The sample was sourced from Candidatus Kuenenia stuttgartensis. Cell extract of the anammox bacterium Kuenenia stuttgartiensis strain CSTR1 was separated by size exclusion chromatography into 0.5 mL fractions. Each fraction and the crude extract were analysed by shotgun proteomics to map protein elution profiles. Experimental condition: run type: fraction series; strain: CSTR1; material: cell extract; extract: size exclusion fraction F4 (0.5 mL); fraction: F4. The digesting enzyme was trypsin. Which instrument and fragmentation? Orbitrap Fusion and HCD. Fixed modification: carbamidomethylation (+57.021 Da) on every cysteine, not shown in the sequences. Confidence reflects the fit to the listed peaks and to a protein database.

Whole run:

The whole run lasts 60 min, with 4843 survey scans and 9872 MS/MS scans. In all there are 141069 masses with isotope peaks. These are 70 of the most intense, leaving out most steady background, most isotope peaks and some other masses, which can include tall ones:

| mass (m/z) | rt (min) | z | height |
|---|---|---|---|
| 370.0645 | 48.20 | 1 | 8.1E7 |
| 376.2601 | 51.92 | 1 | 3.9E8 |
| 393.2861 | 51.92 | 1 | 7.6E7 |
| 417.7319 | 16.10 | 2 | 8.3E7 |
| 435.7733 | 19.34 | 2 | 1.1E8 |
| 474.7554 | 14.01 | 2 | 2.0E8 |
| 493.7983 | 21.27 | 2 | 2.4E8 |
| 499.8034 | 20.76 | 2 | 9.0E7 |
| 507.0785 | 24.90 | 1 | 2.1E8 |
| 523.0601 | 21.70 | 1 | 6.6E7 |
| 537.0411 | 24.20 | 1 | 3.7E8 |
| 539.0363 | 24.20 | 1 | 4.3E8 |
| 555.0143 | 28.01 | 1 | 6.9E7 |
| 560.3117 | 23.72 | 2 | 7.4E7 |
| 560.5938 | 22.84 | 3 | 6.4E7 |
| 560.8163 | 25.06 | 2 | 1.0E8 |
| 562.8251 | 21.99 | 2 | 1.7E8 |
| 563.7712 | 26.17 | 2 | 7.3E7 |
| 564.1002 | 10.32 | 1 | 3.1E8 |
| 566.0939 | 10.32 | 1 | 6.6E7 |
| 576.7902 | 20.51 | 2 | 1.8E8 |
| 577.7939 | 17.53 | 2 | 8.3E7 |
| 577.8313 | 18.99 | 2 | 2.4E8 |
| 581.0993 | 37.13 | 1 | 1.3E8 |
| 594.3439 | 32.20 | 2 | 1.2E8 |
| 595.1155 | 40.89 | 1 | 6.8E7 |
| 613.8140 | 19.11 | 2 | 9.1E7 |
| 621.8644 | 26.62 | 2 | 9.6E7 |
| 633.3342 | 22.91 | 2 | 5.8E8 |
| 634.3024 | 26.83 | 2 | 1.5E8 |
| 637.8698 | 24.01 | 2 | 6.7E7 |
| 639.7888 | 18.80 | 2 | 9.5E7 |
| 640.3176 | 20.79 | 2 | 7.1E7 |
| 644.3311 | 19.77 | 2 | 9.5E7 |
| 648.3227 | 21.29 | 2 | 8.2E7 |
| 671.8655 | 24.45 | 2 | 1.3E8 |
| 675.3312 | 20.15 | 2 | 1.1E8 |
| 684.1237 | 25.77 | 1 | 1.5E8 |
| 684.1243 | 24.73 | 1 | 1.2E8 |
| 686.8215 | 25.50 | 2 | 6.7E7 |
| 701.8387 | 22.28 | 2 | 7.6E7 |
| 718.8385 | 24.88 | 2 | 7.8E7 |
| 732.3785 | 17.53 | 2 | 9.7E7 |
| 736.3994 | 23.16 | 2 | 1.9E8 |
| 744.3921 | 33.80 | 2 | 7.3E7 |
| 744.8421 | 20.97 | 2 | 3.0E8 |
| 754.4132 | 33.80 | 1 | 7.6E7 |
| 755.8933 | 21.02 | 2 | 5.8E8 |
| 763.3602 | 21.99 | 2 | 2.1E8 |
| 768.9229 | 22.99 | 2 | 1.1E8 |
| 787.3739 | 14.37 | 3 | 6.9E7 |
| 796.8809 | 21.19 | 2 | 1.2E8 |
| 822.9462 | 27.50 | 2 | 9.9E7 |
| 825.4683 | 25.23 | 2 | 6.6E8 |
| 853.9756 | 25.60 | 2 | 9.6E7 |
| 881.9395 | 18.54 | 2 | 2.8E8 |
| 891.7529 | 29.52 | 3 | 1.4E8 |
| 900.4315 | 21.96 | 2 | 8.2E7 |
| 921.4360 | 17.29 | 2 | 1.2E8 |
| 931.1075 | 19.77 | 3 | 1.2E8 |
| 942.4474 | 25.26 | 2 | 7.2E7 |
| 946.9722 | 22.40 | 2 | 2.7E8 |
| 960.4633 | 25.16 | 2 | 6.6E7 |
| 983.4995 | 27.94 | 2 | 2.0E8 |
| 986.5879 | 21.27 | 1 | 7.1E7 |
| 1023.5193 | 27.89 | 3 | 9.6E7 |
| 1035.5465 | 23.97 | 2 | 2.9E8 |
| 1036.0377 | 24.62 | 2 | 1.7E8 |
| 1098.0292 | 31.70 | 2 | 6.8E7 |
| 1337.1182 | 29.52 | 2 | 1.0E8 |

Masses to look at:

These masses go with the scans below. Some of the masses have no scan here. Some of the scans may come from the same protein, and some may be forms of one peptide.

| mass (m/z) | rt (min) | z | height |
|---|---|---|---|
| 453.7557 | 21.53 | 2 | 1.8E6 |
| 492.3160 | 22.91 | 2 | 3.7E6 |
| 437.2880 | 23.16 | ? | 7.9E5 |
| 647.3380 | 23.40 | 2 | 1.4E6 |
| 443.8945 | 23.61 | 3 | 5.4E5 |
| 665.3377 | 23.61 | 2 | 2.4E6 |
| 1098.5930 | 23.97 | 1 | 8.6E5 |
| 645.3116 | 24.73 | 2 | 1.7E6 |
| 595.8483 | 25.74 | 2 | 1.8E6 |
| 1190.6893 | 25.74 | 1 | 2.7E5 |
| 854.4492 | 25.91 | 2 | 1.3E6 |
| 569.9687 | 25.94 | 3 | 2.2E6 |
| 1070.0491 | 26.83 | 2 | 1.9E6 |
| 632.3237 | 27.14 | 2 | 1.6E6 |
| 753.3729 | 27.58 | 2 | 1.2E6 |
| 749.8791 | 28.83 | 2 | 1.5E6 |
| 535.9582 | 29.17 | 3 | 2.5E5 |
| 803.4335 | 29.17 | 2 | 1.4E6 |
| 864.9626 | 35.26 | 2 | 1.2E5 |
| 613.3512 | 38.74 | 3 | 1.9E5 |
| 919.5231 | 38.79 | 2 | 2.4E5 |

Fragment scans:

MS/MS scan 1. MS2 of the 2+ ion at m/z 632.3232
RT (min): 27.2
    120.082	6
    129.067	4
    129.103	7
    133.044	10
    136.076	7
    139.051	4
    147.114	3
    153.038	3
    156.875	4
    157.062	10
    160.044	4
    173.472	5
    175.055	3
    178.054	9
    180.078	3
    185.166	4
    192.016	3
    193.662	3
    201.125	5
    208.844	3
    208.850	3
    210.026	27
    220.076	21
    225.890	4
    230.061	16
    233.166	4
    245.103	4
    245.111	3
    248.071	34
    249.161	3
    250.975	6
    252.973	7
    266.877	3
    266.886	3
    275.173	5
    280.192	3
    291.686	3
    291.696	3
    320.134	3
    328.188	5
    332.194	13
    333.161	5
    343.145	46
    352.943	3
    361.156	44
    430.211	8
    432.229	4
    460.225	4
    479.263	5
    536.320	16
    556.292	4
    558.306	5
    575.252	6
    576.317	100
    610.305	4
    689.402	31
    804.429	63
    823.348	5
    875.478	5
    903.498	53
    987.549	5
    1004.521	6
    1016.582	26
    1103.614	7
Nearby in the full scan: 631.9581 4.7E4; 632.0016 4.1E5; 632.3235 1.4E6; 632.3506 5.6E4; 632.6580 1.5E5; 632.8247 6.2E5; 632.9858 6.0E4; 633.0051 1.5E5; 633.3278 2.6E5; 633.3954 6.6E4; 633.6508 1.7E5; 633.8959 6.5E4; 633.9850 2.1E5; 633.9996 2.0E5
Putative IDs:
  CSLVDIPFGGAK	99%
Source protein: Glutamate dehydrogenase (gdh, Q1PVP6, Kuenenia stuttgartiensis)
Explained peaks:
147.114: y1 +K
275.173: y3 +GA
332.194: y4 +G
479.263: y5 +F
576.317: y6 +P
689.402: y7 +I
804.429: y8 +D
903.498: y9 +V
1016.582: y10 +L
1103.614: y11 +S
248.071: b2 +CS
361.156: b3 +L
460.225: b4 +V
575.252: b5 +D
129.103: y1-H2O
201.125: y2-NH3
230.061: b2-H2O
343.145: b3-H2O
133.044: a1
220.076: a2
333.161: a3
432.229: a4
129.067: internal GA
328.188: internal LVD
430.211: internal PFGGA
120.082: imm. F

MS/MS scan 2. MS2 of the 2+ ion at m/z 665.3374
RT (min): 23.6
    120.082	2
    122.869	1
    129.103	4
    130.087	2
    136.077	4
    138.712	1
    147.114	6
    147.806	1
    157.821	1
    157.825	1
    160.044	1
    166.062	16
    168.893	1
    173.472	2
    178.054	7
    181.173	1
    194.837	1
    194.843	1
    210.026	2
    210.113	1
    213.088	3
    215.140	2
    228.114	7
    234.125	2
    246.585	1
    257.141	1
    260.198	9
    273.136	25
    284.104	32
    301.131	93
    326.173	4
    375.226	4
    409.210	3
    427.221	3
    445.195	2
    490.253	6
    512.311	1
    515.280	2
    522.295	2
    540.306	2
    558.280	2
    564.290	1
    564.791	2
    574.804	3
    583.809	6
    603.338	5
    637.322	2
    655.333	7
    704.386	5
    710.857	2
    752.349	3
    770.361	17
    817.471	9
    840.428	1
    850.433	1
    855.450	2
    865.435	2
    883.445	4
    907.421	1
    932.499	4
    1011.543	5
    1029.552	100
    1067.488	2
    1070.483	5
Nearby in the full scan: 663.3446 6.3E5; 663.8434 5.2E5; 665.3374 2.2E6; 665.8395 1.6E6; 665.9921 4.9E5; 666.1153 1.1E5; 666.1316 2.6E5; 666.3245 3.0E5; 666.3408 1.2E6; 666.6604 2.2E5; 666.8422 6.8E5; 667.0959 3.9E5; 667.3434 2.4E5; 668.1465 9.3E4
Putative IDs:
  YHPDLTLDDLK	99%
Source protein: Glutamate dehydrogenase (gdh, Q1PVP6, Kuenenia stuttgartiensis)
Explained peaks:
147.114: y1 +K
260.198: y2 +L
375.226: y3 +D
490.253: y4 +D
603.338: y5 +L
704.386: y6 +T
817.471: y7 +L
932.499: y8 +D
1029.552: y9 +P
515.280: y9++
583.809: y10++ +H
301.131: b2 +YH
840.428: b7
1070.483: b9 +DD
129.103: y1-H2O
130.087: y1-NH3
1011.543: y9-H2O
574.804: y10-H2O++
273.136: a2
213.088: internal PD
215.140: internal LT
326.173: internal PDL
427.221: internal PDLT
445.195: internal TLDD
540.306: internal PDLTL
655.333: internal PDLTLD
136.077: imm. Y

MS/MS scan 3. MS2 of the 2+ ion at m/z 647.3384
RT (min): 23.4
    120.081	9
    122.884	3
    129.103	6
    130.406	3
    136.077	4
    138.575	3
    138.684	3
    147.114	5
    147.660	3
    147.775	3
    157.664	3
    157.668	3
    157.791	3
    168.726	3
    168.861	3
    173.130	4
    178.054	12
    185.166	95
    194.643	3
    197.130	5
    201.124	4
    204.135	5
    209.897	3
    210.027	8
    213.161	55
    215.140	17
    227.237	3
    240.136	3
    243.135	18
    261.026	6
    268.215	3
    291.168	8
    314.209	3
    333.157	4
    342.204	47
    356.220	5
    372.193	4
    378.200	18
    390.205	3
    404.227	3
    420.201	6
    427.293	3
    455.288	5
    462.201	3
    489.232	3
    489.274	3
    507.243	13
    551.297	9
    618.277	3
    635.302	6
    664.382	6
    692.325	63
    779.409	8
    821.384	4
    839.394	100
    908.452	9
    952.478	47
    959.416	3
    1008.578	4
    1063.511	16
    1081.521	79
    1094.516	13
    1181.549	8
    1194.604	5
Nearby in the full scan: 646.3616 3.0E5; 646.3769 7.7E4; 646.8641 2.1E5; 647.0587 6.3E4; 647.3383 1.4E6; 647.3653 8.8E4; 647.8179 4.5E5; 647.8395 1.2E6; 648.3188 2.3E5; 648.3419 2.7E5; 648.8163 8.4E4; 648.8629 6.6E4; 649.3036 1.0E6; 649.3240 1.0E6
Putative IDs:
  VIEIFGQESSGK	99%
Source protein: Protein RecA (recA, Q1PYI7, Kuenenia stuttgartiensis)
Explained peaks:
147.114: y1 +K
204.135: y2 +G
291.168: y3 +S
378.200: y4 +S
507.243: y5 +E
635.302: y6 +Q
692.325: y7 +G
839.394: y8 +F
420.201: y8++
952.478: y9 +I
1081.521: y10 +E
1194.604: y11 +I
213.161: b2 +VI
342.204: b3 +E
455.288: b4 +I
129.103: y1-H2O
489.232: y5-H2O
618.277: y6-NH3
821.384: y8-H2O
1063.511: y10-H2O
185.166: a2
314.209: a3
427.293: a4
215.140: internal IE-CO
243.135: internal IE
333.157: internal FGQ
356.220: internal IEI
372.193: internal EIF-H2O
390.205: internal EIF
462.201: internal FGQE
120.081: imm. F

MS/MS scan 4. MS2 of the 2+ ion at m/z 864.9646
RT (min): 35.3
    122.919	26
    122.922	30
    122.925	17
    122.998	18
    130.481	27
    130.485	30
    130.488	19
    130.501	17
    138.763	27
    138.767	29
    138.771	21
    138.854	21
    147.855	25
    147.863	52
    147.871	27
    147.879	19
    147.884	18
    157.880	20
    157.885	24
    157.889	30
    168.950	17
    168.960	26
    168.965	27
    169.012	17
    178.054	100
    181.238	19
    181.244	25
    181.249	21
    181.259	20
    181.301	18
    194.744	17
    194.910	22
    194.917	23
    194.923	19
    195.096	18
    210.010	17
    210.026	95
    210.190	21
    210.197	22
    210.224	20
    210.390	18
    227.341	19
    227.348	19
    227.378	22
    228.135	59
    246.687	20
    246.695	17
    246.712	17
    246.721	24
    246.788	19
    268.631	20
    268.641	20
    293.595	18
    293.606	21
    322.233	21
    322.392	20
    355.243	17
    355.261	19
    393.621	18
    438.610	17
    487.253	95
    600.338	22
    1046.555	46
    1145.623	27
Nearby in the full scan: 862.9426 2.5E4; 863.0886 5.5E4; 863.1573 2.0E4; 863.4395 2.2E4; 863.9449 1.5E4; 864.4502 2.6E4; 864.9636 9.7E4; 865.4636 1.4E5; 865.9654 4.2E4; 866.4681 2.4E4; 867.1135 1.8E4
Putative IDs:
  LNIDQVFADILPDQK	90%
Source protein: Heavy metal translocating P-type ATPase (copA_3, A0A2C9CJI5, Kuenenia stuttgartiensis)
Explained peaks:
487.253: y4
600.338: y5 +L
1046.555: y9
1145.623: y10 +V
228.135: b2 +LN

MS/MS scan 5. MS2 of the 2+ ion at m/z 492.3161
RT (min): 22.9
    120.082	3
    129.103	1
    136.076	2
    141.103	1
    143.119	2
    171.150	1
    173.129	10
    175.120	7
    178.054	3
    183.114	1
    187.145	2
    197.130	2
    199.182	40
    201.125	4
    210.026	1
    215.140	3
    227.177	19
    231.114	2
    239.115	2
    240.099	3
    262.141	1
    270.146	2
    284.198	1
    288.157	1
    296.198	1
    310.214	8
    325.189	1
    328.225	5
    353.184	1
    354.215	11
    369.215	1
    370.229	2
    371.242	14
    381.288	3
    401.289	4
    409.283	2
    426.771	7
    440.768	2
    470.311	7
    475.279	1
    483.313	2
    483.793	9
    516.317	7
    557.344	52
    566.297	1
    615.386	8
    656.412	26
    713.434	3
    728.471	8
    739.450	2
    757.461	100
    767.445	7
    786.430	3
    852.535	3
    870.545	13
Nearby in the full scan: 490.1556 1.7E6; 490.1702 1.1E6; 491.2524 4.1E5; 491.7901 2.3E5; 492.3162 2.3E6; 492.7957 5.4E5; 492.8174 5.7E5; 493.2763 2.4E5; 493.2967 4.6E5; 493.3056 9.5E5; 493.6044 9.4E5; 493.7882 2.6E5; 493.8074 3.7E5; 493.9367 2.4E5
Putative IDs:
  ILTVSVPVR	99%
Source protein: Glutamate dehydrogenase (gdh, Q1PVP6, Kuenenia stuttgartiensis)
Explained peaks:
175.120: y1 +R
371.242: y3 +PV
470.311: y4 +V
557.344: y5 +S
656.412: y6 +V
757.461: y7 +T
870.545: y8 +L
227.177: b2 +IL
328.225: b3 +T
354.215: y3-NH3
739.450: y7-H2O
370.229: y7-H2O++
852.535: y8-H2O
426.771: y8-H2O++
310.214: b3-H2O
409.283: b4-H2O
199.182: a2
483.313: precursor-H2O++
173.129: internal TV-CO
183.114: internal TV-H2O
187.145: internal LT-CO
197.130: internal VP
201.125: internal TV
215.140: internal LT
270.146: internal TVS-H2O
288.157: internal TVS
296.198: internal VPV

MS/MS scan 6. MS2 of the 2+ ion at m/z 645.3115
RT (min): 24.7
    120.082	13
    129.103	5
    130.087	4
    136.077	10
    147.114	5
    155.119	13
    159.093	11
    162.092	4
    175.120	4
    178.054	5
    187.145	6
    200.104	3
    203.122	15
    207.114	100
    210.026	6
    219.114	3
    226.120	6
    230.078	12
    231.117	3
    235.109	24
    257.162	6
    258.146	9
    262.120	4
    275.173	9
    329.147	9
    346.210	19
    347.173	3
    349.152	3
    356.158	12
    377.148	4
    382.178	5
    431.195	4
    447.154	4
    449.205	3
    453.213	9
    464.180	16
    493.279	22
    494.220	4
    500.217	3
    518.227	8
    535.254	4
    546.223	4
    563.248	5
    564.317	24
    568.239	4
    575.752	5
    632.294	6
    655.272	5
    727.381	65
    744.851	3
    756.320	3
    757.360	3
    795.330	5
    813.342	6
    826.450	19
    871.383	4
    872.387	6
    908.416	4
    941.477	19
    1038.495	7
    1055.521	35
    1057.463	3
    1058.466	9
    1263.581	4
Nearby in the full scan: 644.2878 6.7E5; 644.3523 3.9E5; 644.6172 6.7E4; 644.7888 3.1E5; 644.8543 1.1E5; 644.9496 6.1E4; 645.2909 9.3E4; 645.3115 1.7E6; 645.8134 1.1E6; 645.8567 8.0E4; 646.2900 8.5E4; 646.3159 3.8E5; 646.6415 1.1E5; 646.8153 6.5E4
Putative IDs:
  SFNDVYAFAQK	99%
Source protein: Glutamate dehydrogenase (gdh, Q1PVP6, Kuenenia stuttgartiensis)
Explained peaks:
147.114: y1 +K
275.173: y2 +Q
346.210: y3 +A
493.279: y4 +F
564.317: y5 +A
727.381: y6 +Y
826.450: y7 +V
941.477: y8 +D
1055.521: y9 +N
235.109: b2 +SF
349.152: b3 +N
464.180: b4 +D
563.248: b5 +V
129.103: y1-H2O
130.087: y1-NH3
257.162: y2-H2O
258.146: y2-NH3
1038.495: y9-NH3
447.154: b4-NH3
546.223: b5-NH3
207.114: a2
535.254: a5
200.104: internal AQ
219.114: internal AF
230.078: internal ND
262.120: internal FN
329.147: internal NDV
347.173: internal FAQ
377.148: internal FND
382.178: internal YAF
449.205: internal DVYA
453.213: internal YAFA
120.082: imm. F
136.077: imm. Y

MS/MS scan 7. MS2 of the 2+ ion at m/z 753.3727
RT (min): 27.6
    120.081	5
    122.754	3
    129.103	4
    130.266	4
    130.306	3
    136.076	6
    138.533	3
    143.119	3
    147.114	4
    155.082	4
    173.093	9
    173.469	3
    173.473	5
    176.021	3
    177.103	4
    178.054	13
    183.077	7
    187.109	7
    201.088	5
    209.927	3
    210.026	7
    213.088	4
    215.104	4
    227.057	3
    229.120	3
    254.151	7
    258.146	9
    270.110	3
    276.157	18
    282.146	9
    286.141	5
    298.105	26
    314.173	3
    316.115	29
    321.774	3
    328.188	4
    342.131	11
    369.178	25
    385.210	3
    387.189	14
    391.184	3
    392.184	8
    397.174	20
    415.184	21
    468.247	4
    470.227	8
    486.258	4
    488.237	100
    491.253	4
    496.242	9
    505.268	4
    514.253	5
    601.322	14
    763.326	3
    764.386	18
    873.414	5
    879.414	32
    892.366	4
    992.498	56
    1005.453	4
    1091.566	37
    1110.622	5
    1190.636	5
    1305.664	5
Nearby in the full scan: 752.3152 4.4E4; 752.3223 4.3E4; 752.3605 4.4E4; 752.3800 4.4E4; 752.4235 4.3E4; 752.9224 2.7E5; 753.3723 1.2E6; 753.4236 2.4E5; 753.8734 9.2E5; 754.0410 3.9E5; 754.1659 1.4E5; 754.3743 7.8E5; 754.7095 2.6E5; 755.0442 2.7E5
Putative IDs:
  EADVVLDYLPDEK	99%
Source protein: Dissimilatory sulfite reductase (Desulfoviridin), alpha and beta subunits (asrC, Q1Q5M8, Kuenenia stuttgartiensis)
Explained peaks:
147.114: y1 +K
276.157: y2 +E
391.184: y3 +D
488.237: y4 +P
601.322: y5 +L
764.386: y6 +Y
879.414: y7 +D
992.498: y8 +L
1091.566: y9 +V
1190.636: y10 +V
1305.664: y11 +D
201.088: b2 +EA
316.115: b3 +D
415.184: b4 +V
514.253: b5 +V
129.103: y1-H2O
258.146: y2-H2O
470.227: y4-H2O
183.077: b2-H2O
298.105: b3-H2O
397.174: b4-H2O
496.242: b5-H2O
173.093: a2
387.189: a4
486.258: a5
187.109: internal DV-CO
213.088: internal PD
215.104: internal DV
229.120: internal LD
286.141: internal ADV
314.173: internal DVV
328.188: internal VLD
342.131: internal PDE
385.210: internal ADVV
392.184: internal LDY
491.253: internal VLDY
505.268: internal LDYL
136.076: imm. Y

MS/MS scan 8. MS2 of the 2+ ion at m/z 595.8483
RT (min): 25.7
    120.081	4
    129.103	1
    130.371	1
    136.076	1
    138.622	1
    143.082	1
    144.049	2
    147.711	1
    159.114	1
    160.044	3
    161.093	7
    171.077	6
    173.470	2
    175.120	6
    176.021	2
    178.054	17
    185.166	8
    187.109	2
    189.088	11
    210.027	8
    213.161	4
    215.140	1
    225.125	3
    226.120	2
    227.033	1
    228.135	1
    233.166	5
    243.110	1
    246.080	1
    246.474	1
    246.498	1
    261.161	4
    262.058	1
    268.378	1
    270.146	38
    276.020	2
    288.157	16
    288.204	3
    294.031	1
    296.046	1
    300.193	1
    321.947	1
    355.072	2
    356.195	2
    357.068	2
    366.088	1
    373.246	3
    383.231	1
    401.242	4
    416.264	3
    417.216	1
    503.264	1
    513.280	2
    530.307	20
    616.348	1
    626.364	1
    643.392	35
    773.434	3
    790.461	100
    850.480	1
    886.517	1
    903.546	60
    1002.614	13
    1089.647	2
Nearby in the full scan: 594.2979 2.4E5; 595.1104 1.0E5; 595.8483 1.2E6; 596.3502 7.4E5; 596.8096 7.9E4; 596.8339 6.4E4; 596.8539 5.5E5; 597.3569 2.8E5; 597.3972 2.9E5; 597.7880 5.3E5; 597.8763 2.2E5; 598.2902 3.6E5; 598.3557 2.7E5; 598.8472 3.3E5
Putative IDs:
  TSVIFINQIR	99%
Source protein: Protein RecA (recA, Q1PYI7, Kuenenia stuttgartiensis)
Explained peaks:
175.120: y1 +R
288.204: y2 +I
416.264: y3 +Q
530.307: y4 +N
643.392: y5 +I
790.461: y6 +F
903.546: y7 +I
1002.614: y8 +V
1089.647: y9 +S
189.088: b2 +TS
288.157: b3 +V
401.242: b4 +I
513.280: y4-NH3
626.364: y5-NH3
773.434: y6-NH3
886.517: y7-NH3
171.077: b2-H2O
270.146: b3-H2O
383.231: b4-H2O
161.093: a2
373.246: a4
159.114: internal SV-CO
185.166: internal VI-CO
187.109: internal SV
213.161: internal VI
228.135: internal IN
233.166: internal IF-CO
243.110: internal NQ
261.161: internal IF
300.193: internal SVI
356.195: internal INQ
503.264: internal FINQ
120.081: imm. F

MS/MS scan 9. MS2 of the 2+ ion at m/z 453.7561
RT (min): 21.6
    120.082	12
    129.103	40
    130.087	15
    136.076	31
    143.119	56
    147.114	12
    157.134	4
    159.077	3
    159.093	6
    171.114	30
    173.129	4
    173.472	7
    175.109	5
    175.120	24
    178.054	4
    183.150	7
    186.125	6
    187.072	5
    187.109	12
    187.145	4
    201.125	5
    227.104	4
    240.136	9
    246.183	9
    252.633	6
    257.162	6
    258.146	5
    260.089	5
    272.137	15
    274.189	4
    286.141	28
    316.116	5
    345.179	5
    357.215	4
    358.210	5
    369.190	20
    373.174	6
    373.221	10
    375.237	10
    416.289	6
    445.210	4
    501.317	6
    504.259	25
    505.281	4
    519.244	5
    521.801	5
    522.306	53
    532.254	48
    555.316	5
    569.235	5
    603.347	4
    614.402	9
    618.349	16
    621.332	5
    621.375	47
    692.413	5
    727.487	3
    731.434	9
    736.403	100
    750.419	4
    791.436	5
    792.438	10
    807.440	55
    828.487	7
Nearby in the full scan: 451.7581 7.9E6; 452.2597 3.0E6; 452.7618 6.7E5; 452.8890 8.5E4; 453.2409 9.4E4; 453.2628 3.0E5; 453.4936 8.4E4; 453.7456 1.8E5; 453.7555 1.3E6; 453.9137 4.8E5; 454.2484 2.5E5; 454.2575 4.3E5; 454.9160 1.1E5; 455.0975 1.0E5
Putative IDs:
  VADVFTVR	99%
Source protein: Glutamate dehydrogenase (gdh, Q1PVP6, Kuenenia stuttgartiensis)
Explained peaks:
175.120: y1 +R
274.189: y2 +V
375.237: y3 +T
522.306: y4 +F
621.375: y5 +V
736.403: y6 +D
807.440: y7 +A
171.114: b2 +VA
286.141: b3 +D
257.162: y2-NH3
358.210: y3-NH3
505.281: y4-NH3
143.119: a2
258.146: a3
159.077: internal AD-CO
173.129: internal TV-CO
187.072: internal AD
201.125: internal TV
120.082: imm. F

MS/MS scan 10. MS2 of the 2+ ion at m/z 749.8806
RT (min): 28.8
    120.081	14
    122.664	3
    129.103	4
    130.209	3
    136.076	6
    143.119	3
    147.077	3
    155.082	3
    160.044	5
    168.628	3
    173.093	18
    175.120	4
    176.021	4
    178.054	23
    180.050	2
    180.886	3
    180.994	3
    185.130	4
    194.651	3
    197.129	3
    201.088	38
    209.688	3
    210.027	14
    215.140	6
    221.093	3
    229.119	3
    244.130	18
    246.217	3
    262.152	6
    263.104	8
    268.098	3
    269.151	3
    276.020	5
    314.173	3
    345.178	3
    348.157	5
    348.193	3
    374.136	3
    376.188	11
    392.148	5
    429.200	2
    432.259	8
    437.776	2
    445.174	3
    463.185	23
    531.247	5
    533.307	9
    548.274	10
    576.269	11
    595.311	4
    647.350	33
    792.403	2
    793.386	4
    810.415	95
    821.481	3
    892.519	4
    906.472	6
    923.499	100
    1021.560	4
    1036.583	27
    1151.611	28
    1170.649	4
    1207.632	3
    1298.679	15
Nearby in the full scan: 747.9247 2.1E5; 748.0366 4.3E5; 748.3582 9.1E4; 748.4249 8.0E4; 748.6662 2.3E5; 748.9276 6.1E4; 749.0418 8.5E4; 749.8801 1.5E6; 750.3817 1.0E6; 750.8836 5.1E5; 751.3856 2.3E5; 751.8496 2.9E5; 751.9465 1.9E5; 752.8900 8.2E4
Putative IDs:
  AEFDILYNTGISR	99%
Source protein: Protein RecA (recA, Q1PYI7, Kuenenia stuttgartiensis)
Explained peaks:
175.120: y1 +R
262.152: y2 +S
432.259: y4 +GI
533.307: y5 +T
647.350: y6 +N
810.415: y7 +Y
923.499: y8 +L
1036.583: y9 +I
1151.611: y10 +D
1298.679: y11 +F
201.088: b2 +AE
348.157: b3 +F
463.185: b4 +D
576.269: b5 +I
792.403: y7-H2O
793.386: y7-NH3
906.472: y8-NH3
445.174: b4-H2O
173.093: a2
548.274: a5
229.119: internal DI
263.104: internal FD
374.136: internal EFD-H2O
376.188: internal FDI
392.148: internal EFD
120.081: imm. F
136.076: imm. Y

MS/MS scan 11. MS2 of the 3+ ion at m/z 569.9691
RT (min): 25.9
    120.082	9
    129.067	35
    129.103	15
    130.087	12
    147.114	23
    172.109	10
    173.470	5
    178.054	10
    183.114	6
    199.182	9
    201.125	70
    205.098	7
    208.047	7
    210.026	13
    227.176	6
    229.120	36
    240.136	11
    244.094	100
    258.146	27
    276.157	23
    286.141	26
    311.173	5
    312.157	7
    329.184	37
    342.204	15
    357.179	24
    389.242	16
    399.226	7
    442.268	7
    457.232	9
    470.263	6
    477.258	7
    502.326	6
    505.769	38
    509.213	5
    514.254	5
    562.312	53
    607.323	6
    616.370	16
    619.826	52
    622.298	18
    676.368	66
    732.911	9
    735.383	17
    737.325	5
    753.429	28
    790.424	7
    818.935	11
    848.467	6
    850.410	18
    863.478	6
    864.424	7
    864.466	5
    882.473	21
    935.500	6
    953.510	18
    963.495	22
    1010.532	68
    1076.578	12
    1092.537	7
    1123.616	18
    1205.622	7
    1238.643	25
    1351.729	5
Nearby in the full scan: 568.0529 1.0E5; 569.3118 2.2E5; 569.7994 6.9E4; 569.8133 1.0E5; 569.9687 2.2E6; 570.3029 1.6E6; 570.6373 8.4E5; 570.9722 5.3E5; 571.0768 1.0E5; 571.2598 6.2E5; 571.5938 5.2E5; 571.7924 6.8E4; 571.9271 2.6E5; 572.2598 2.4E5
Putative IDs:
  AGDILDLGAEHNIIEK	99%
Source protein: Protein RecA (recA, Q1PYI7, Kuenenia stuttgartiensis)
Explained peaks:
147.114: y1 +K
276.157: y2 +E
389.242: y3 +I
502.326: y4 +I
616.370: y5 +N
753.429: y6 +H
882.473: y7 +E
953.510: y8 +A
477.258: y8++
1010.532: y9 +G
505.769: y9++
1123.616: y10 +L
562.312: y10++
1238.643: y11 +D
619.826: y11++
1351.729: y12 +L
676.368: y12++
732.911: y13++ +I
790.424: y14++ +D
818.935: y15++ +G
129.067: b2 +AG
244.094: b3 +D
357.179: b4 +I
470.263: b5 +L
1092.537: b11
129.103: y1-H2O
130.087: y1-NH3
258.146: y2-H2O
864.466: y7-H2O
935.500: y8-H2O
329.184: a4
442.268: a5
199.182: internal IL-CO
201.125: internal DI-CO
227.176: internal IL
229.120: internal DI
286.141: internal GDI
342.204: internal DIL
399.226: internal GDIL
457.232: internal DILD

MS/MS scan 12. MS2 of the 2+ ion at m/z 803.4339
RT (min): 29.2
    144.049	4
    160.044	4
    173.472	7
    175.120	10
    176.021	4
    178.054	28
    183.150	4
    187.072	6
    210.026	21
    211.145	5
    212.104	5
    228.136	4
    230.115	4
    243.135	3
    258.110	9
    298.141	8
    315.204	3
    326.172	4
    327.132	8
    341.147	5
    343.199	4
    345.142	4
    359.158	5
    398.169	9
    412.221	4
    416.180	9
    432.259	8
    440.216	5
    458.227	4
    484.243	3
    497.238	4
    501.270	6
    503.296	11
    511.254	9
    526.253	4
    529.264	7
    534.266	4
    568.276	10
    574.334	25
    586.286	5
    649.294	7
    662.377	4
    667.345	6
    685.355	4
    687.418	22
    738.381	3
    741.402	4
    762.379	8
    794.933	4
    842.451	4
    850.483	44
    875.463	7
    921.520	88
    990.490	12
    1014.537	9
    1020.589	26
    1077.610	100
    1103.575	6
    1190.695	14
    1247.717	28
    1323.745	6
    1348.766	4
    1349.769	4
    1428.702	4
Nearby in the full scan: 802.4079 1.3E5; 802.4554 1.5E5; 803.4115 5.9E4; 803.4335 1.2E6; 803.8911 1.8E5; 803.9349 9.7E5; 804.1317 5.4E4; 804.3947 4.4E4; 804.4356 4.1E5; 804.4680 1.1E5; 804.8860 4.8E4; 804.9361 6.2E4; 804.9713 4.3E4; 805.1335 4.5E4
Putative IDs:
  ADATGLGVAYIAASAVR	99%
Source protein: Glutamate dehydrogenase (gdh, Q1PVP6, Kuenenia stuttgartiensis)
Explained peaks:
175.120: y1 +R
432.259: y4 +SAV
503.296: y5 +A
574.334: y6 +A
687.418: y7 +I
850.483: y8 +Y
921.520: y9 +A
1020.589: y10 +V
1077.610: y11 +G
1190.695: y12 +L
1247.717: y13 +G
1348.766: y14 +T
187.072: b2 +AD
258.110: b3 +A
359.158: b4 +T
416.180: b5 +G
529.264: b6 +L
586.286: b7 +G
685.355: b8 +V
1103.575: b12
341.147: b4-H2O
398.169: b5-H2O
511.254: b6-H2O
568.276: b7-H2O
667.345: b8-H2O
738.381: b9-H2O
1014.537: b11-H2O
230.115: a3
501.270: a6
228.136: internal GLG
343.199: internal ATGL
345.142: internal DATG
1349.769: y14 13C

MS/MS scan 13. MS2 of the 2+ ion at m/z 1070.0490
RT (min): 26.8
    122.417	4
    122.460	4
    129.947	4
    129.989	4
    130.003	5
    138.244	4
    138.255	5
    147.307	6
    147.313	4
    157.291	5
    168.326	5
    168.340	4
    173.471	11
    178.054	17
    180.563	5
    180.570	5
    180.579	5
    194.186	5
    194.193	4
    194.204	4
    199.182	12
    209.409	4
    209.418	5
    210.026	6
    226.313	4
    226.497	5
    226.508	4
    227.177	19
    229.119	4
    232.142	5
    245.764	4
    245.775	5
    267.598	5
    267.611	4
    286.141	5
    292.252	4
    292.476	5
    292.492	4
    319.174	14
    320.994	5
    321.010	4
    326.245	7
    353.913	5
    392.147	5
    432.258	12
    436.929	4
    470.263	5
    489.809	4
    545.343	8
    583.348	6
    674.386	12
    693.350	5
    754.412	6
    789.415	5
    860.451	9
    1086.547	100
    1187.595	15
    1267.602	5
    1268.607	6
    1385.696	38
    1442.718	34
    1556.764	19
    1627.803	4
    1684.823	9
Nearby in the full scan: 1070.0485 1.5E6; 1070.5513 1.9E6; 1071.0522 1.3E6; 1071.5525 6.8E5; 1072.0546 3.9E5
Putative IDs:
  LIVEGANGPTTPEADEILSGR	99%
Source protein: Glutamate dehydrogenase (gdh, Q1PVP6, Kuenenia stuttgartiensis)
Explained peaks:
232.142: y2 +GR
319.174: y3 +S
432.258: y4 +L
545.343: y5 +I
674.386: y6 +E
789.415: y7 +D
860.451: y8 +A
1086.547: y10 +PE
1187.595: y11 +T
1385.696: y13 +PT
693.350: y13++
1442.718: y14 +G
1556.764: y15 +N
1627.803: y16 +A
1684.823: y17 +G
227.177: b2 +LI
326.245: b3 +V
583.348: b6 +EGA
754.412: b8 +NG
199.182: a2
229.119: internal VE
286.141: internal VEG

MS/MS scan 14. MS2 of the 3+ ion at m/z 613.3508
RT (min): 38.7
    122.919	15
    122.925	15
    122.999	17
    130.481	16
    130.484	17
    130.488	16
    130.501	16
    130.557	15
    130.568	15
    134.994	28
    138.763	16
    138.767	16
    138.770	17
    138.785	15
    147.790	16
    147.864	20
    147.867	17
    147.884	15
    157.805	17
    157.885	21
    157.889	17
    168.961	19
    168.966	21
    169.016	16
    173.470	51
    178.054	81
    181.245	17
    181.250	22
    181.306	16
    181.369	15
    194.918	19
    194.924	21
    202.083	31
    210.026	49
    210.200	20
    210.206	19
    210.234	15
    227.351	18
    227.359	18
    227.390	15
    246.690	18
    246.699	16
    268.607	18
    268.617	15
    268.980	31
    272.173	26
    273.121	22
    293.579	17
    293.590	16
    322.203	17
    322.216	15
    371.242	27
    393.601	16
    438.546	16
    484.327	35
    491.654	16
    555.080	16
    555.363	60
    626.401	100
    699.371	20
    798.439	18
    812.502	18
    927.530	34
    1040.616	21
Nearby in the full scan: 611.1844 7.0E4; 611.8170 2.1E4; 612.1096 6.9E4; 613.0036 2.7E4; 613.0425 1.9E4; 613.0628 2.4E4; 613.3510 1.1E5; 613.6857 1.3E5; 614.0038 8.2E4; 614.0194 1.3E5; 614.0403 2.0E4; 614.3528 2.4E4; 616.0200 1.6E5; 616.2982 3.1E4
Putative IDs:
  SNAVDVIVIDSVAALVPR	99%
Source protein: Protein RecA (recA, Q1PYI7, Kuenenia stuttgartiensis)
Explained peaks:
272.173: y2 +PR
371.242: y3 +V
484.327: y4 +L
555.363: y5 +A
626.401: y6 +A
812.502: y8 +SV
927.530: y9 +D
1040.616: y10 +I
202.083: b2 +SN
273.121: b3 +A
699.371: b7
798.439: b8 +V

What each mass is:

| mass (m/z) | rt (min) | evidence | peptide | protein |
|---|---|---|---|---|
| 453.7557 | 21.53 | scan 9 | VADVFTVR | gdh |
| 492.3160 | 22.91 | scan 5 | ILTVSVPVR | gdh |
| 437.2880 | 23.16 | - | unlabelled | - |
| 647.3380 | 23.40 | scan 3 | VIEIFGQESSGK | recA |
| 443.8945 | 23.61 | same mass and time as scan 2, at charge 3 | YHPDLTLDDLK | gdh |
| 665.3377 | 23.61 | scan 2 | YHPDLTLDDLK | gdh |
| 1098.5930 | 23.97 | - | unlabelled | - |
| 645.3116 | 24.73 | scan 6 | SFNDVYAFAQK | gdh |
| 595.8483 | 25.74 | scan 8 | TSVIFINQIR | recA |
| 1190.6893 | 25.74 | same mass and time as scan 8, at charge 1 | TSVIFINQIR | recA |
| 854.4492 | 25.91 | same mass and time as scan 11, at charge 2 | AGDILDLGAEHNIIEK | recA |
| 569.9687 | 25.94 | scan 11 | AGDILDLGAEHNIIEK | recA |
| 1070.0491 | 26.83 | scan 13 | LIVEGANGPTTPEADEILSGR | gdh |
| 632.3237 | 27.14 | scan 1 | CSLVDIPFGGAK | gdh |
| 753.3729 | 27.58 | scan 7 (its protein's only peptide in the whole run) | EADVVLDYLPDEK | asrC (rests on one peptide) |
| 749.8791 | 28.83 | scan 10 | AEFDILYNTGISR | recA |
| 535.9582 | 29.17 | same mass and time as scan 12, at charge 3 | ADATGLGVAYIAASAVR | gdh |
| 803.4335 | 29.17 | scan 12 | ADATGLGVAYIAASAVR | gdh |
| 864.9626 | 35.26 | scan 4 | LNIDQVFADILPDQK | Heavy metal translocating P-type ATPase (A0A2C9CJI5) |
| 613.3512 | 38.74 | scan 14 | SNAVDVIVIDSVAALVPR | recA |
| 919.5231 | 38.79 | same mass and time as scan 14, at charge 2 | SNAVDVIVIDSVAALVPR | recA |

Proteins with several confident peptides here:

- Scans 1, 2, 5, 6, 9, 12 and 13: 7 peptides of Glutamate dehydrogenase (gdh, Q1PVP6, Kuenenia stuttgartiensis). These scans cover residues 41-49, 78-88, 98-109, 190-206, 314-334, 381-391 and 408-415 of its 419 residues.
- Scans 3, 8, 10, 11 and 14: 5 peptides of Protein RecA (recA, Q1PYI7, Kuenenia stuttgartiensis). These scans cover residues 68-79, 142-159, 194-203 and 266-294 of its 364 residues.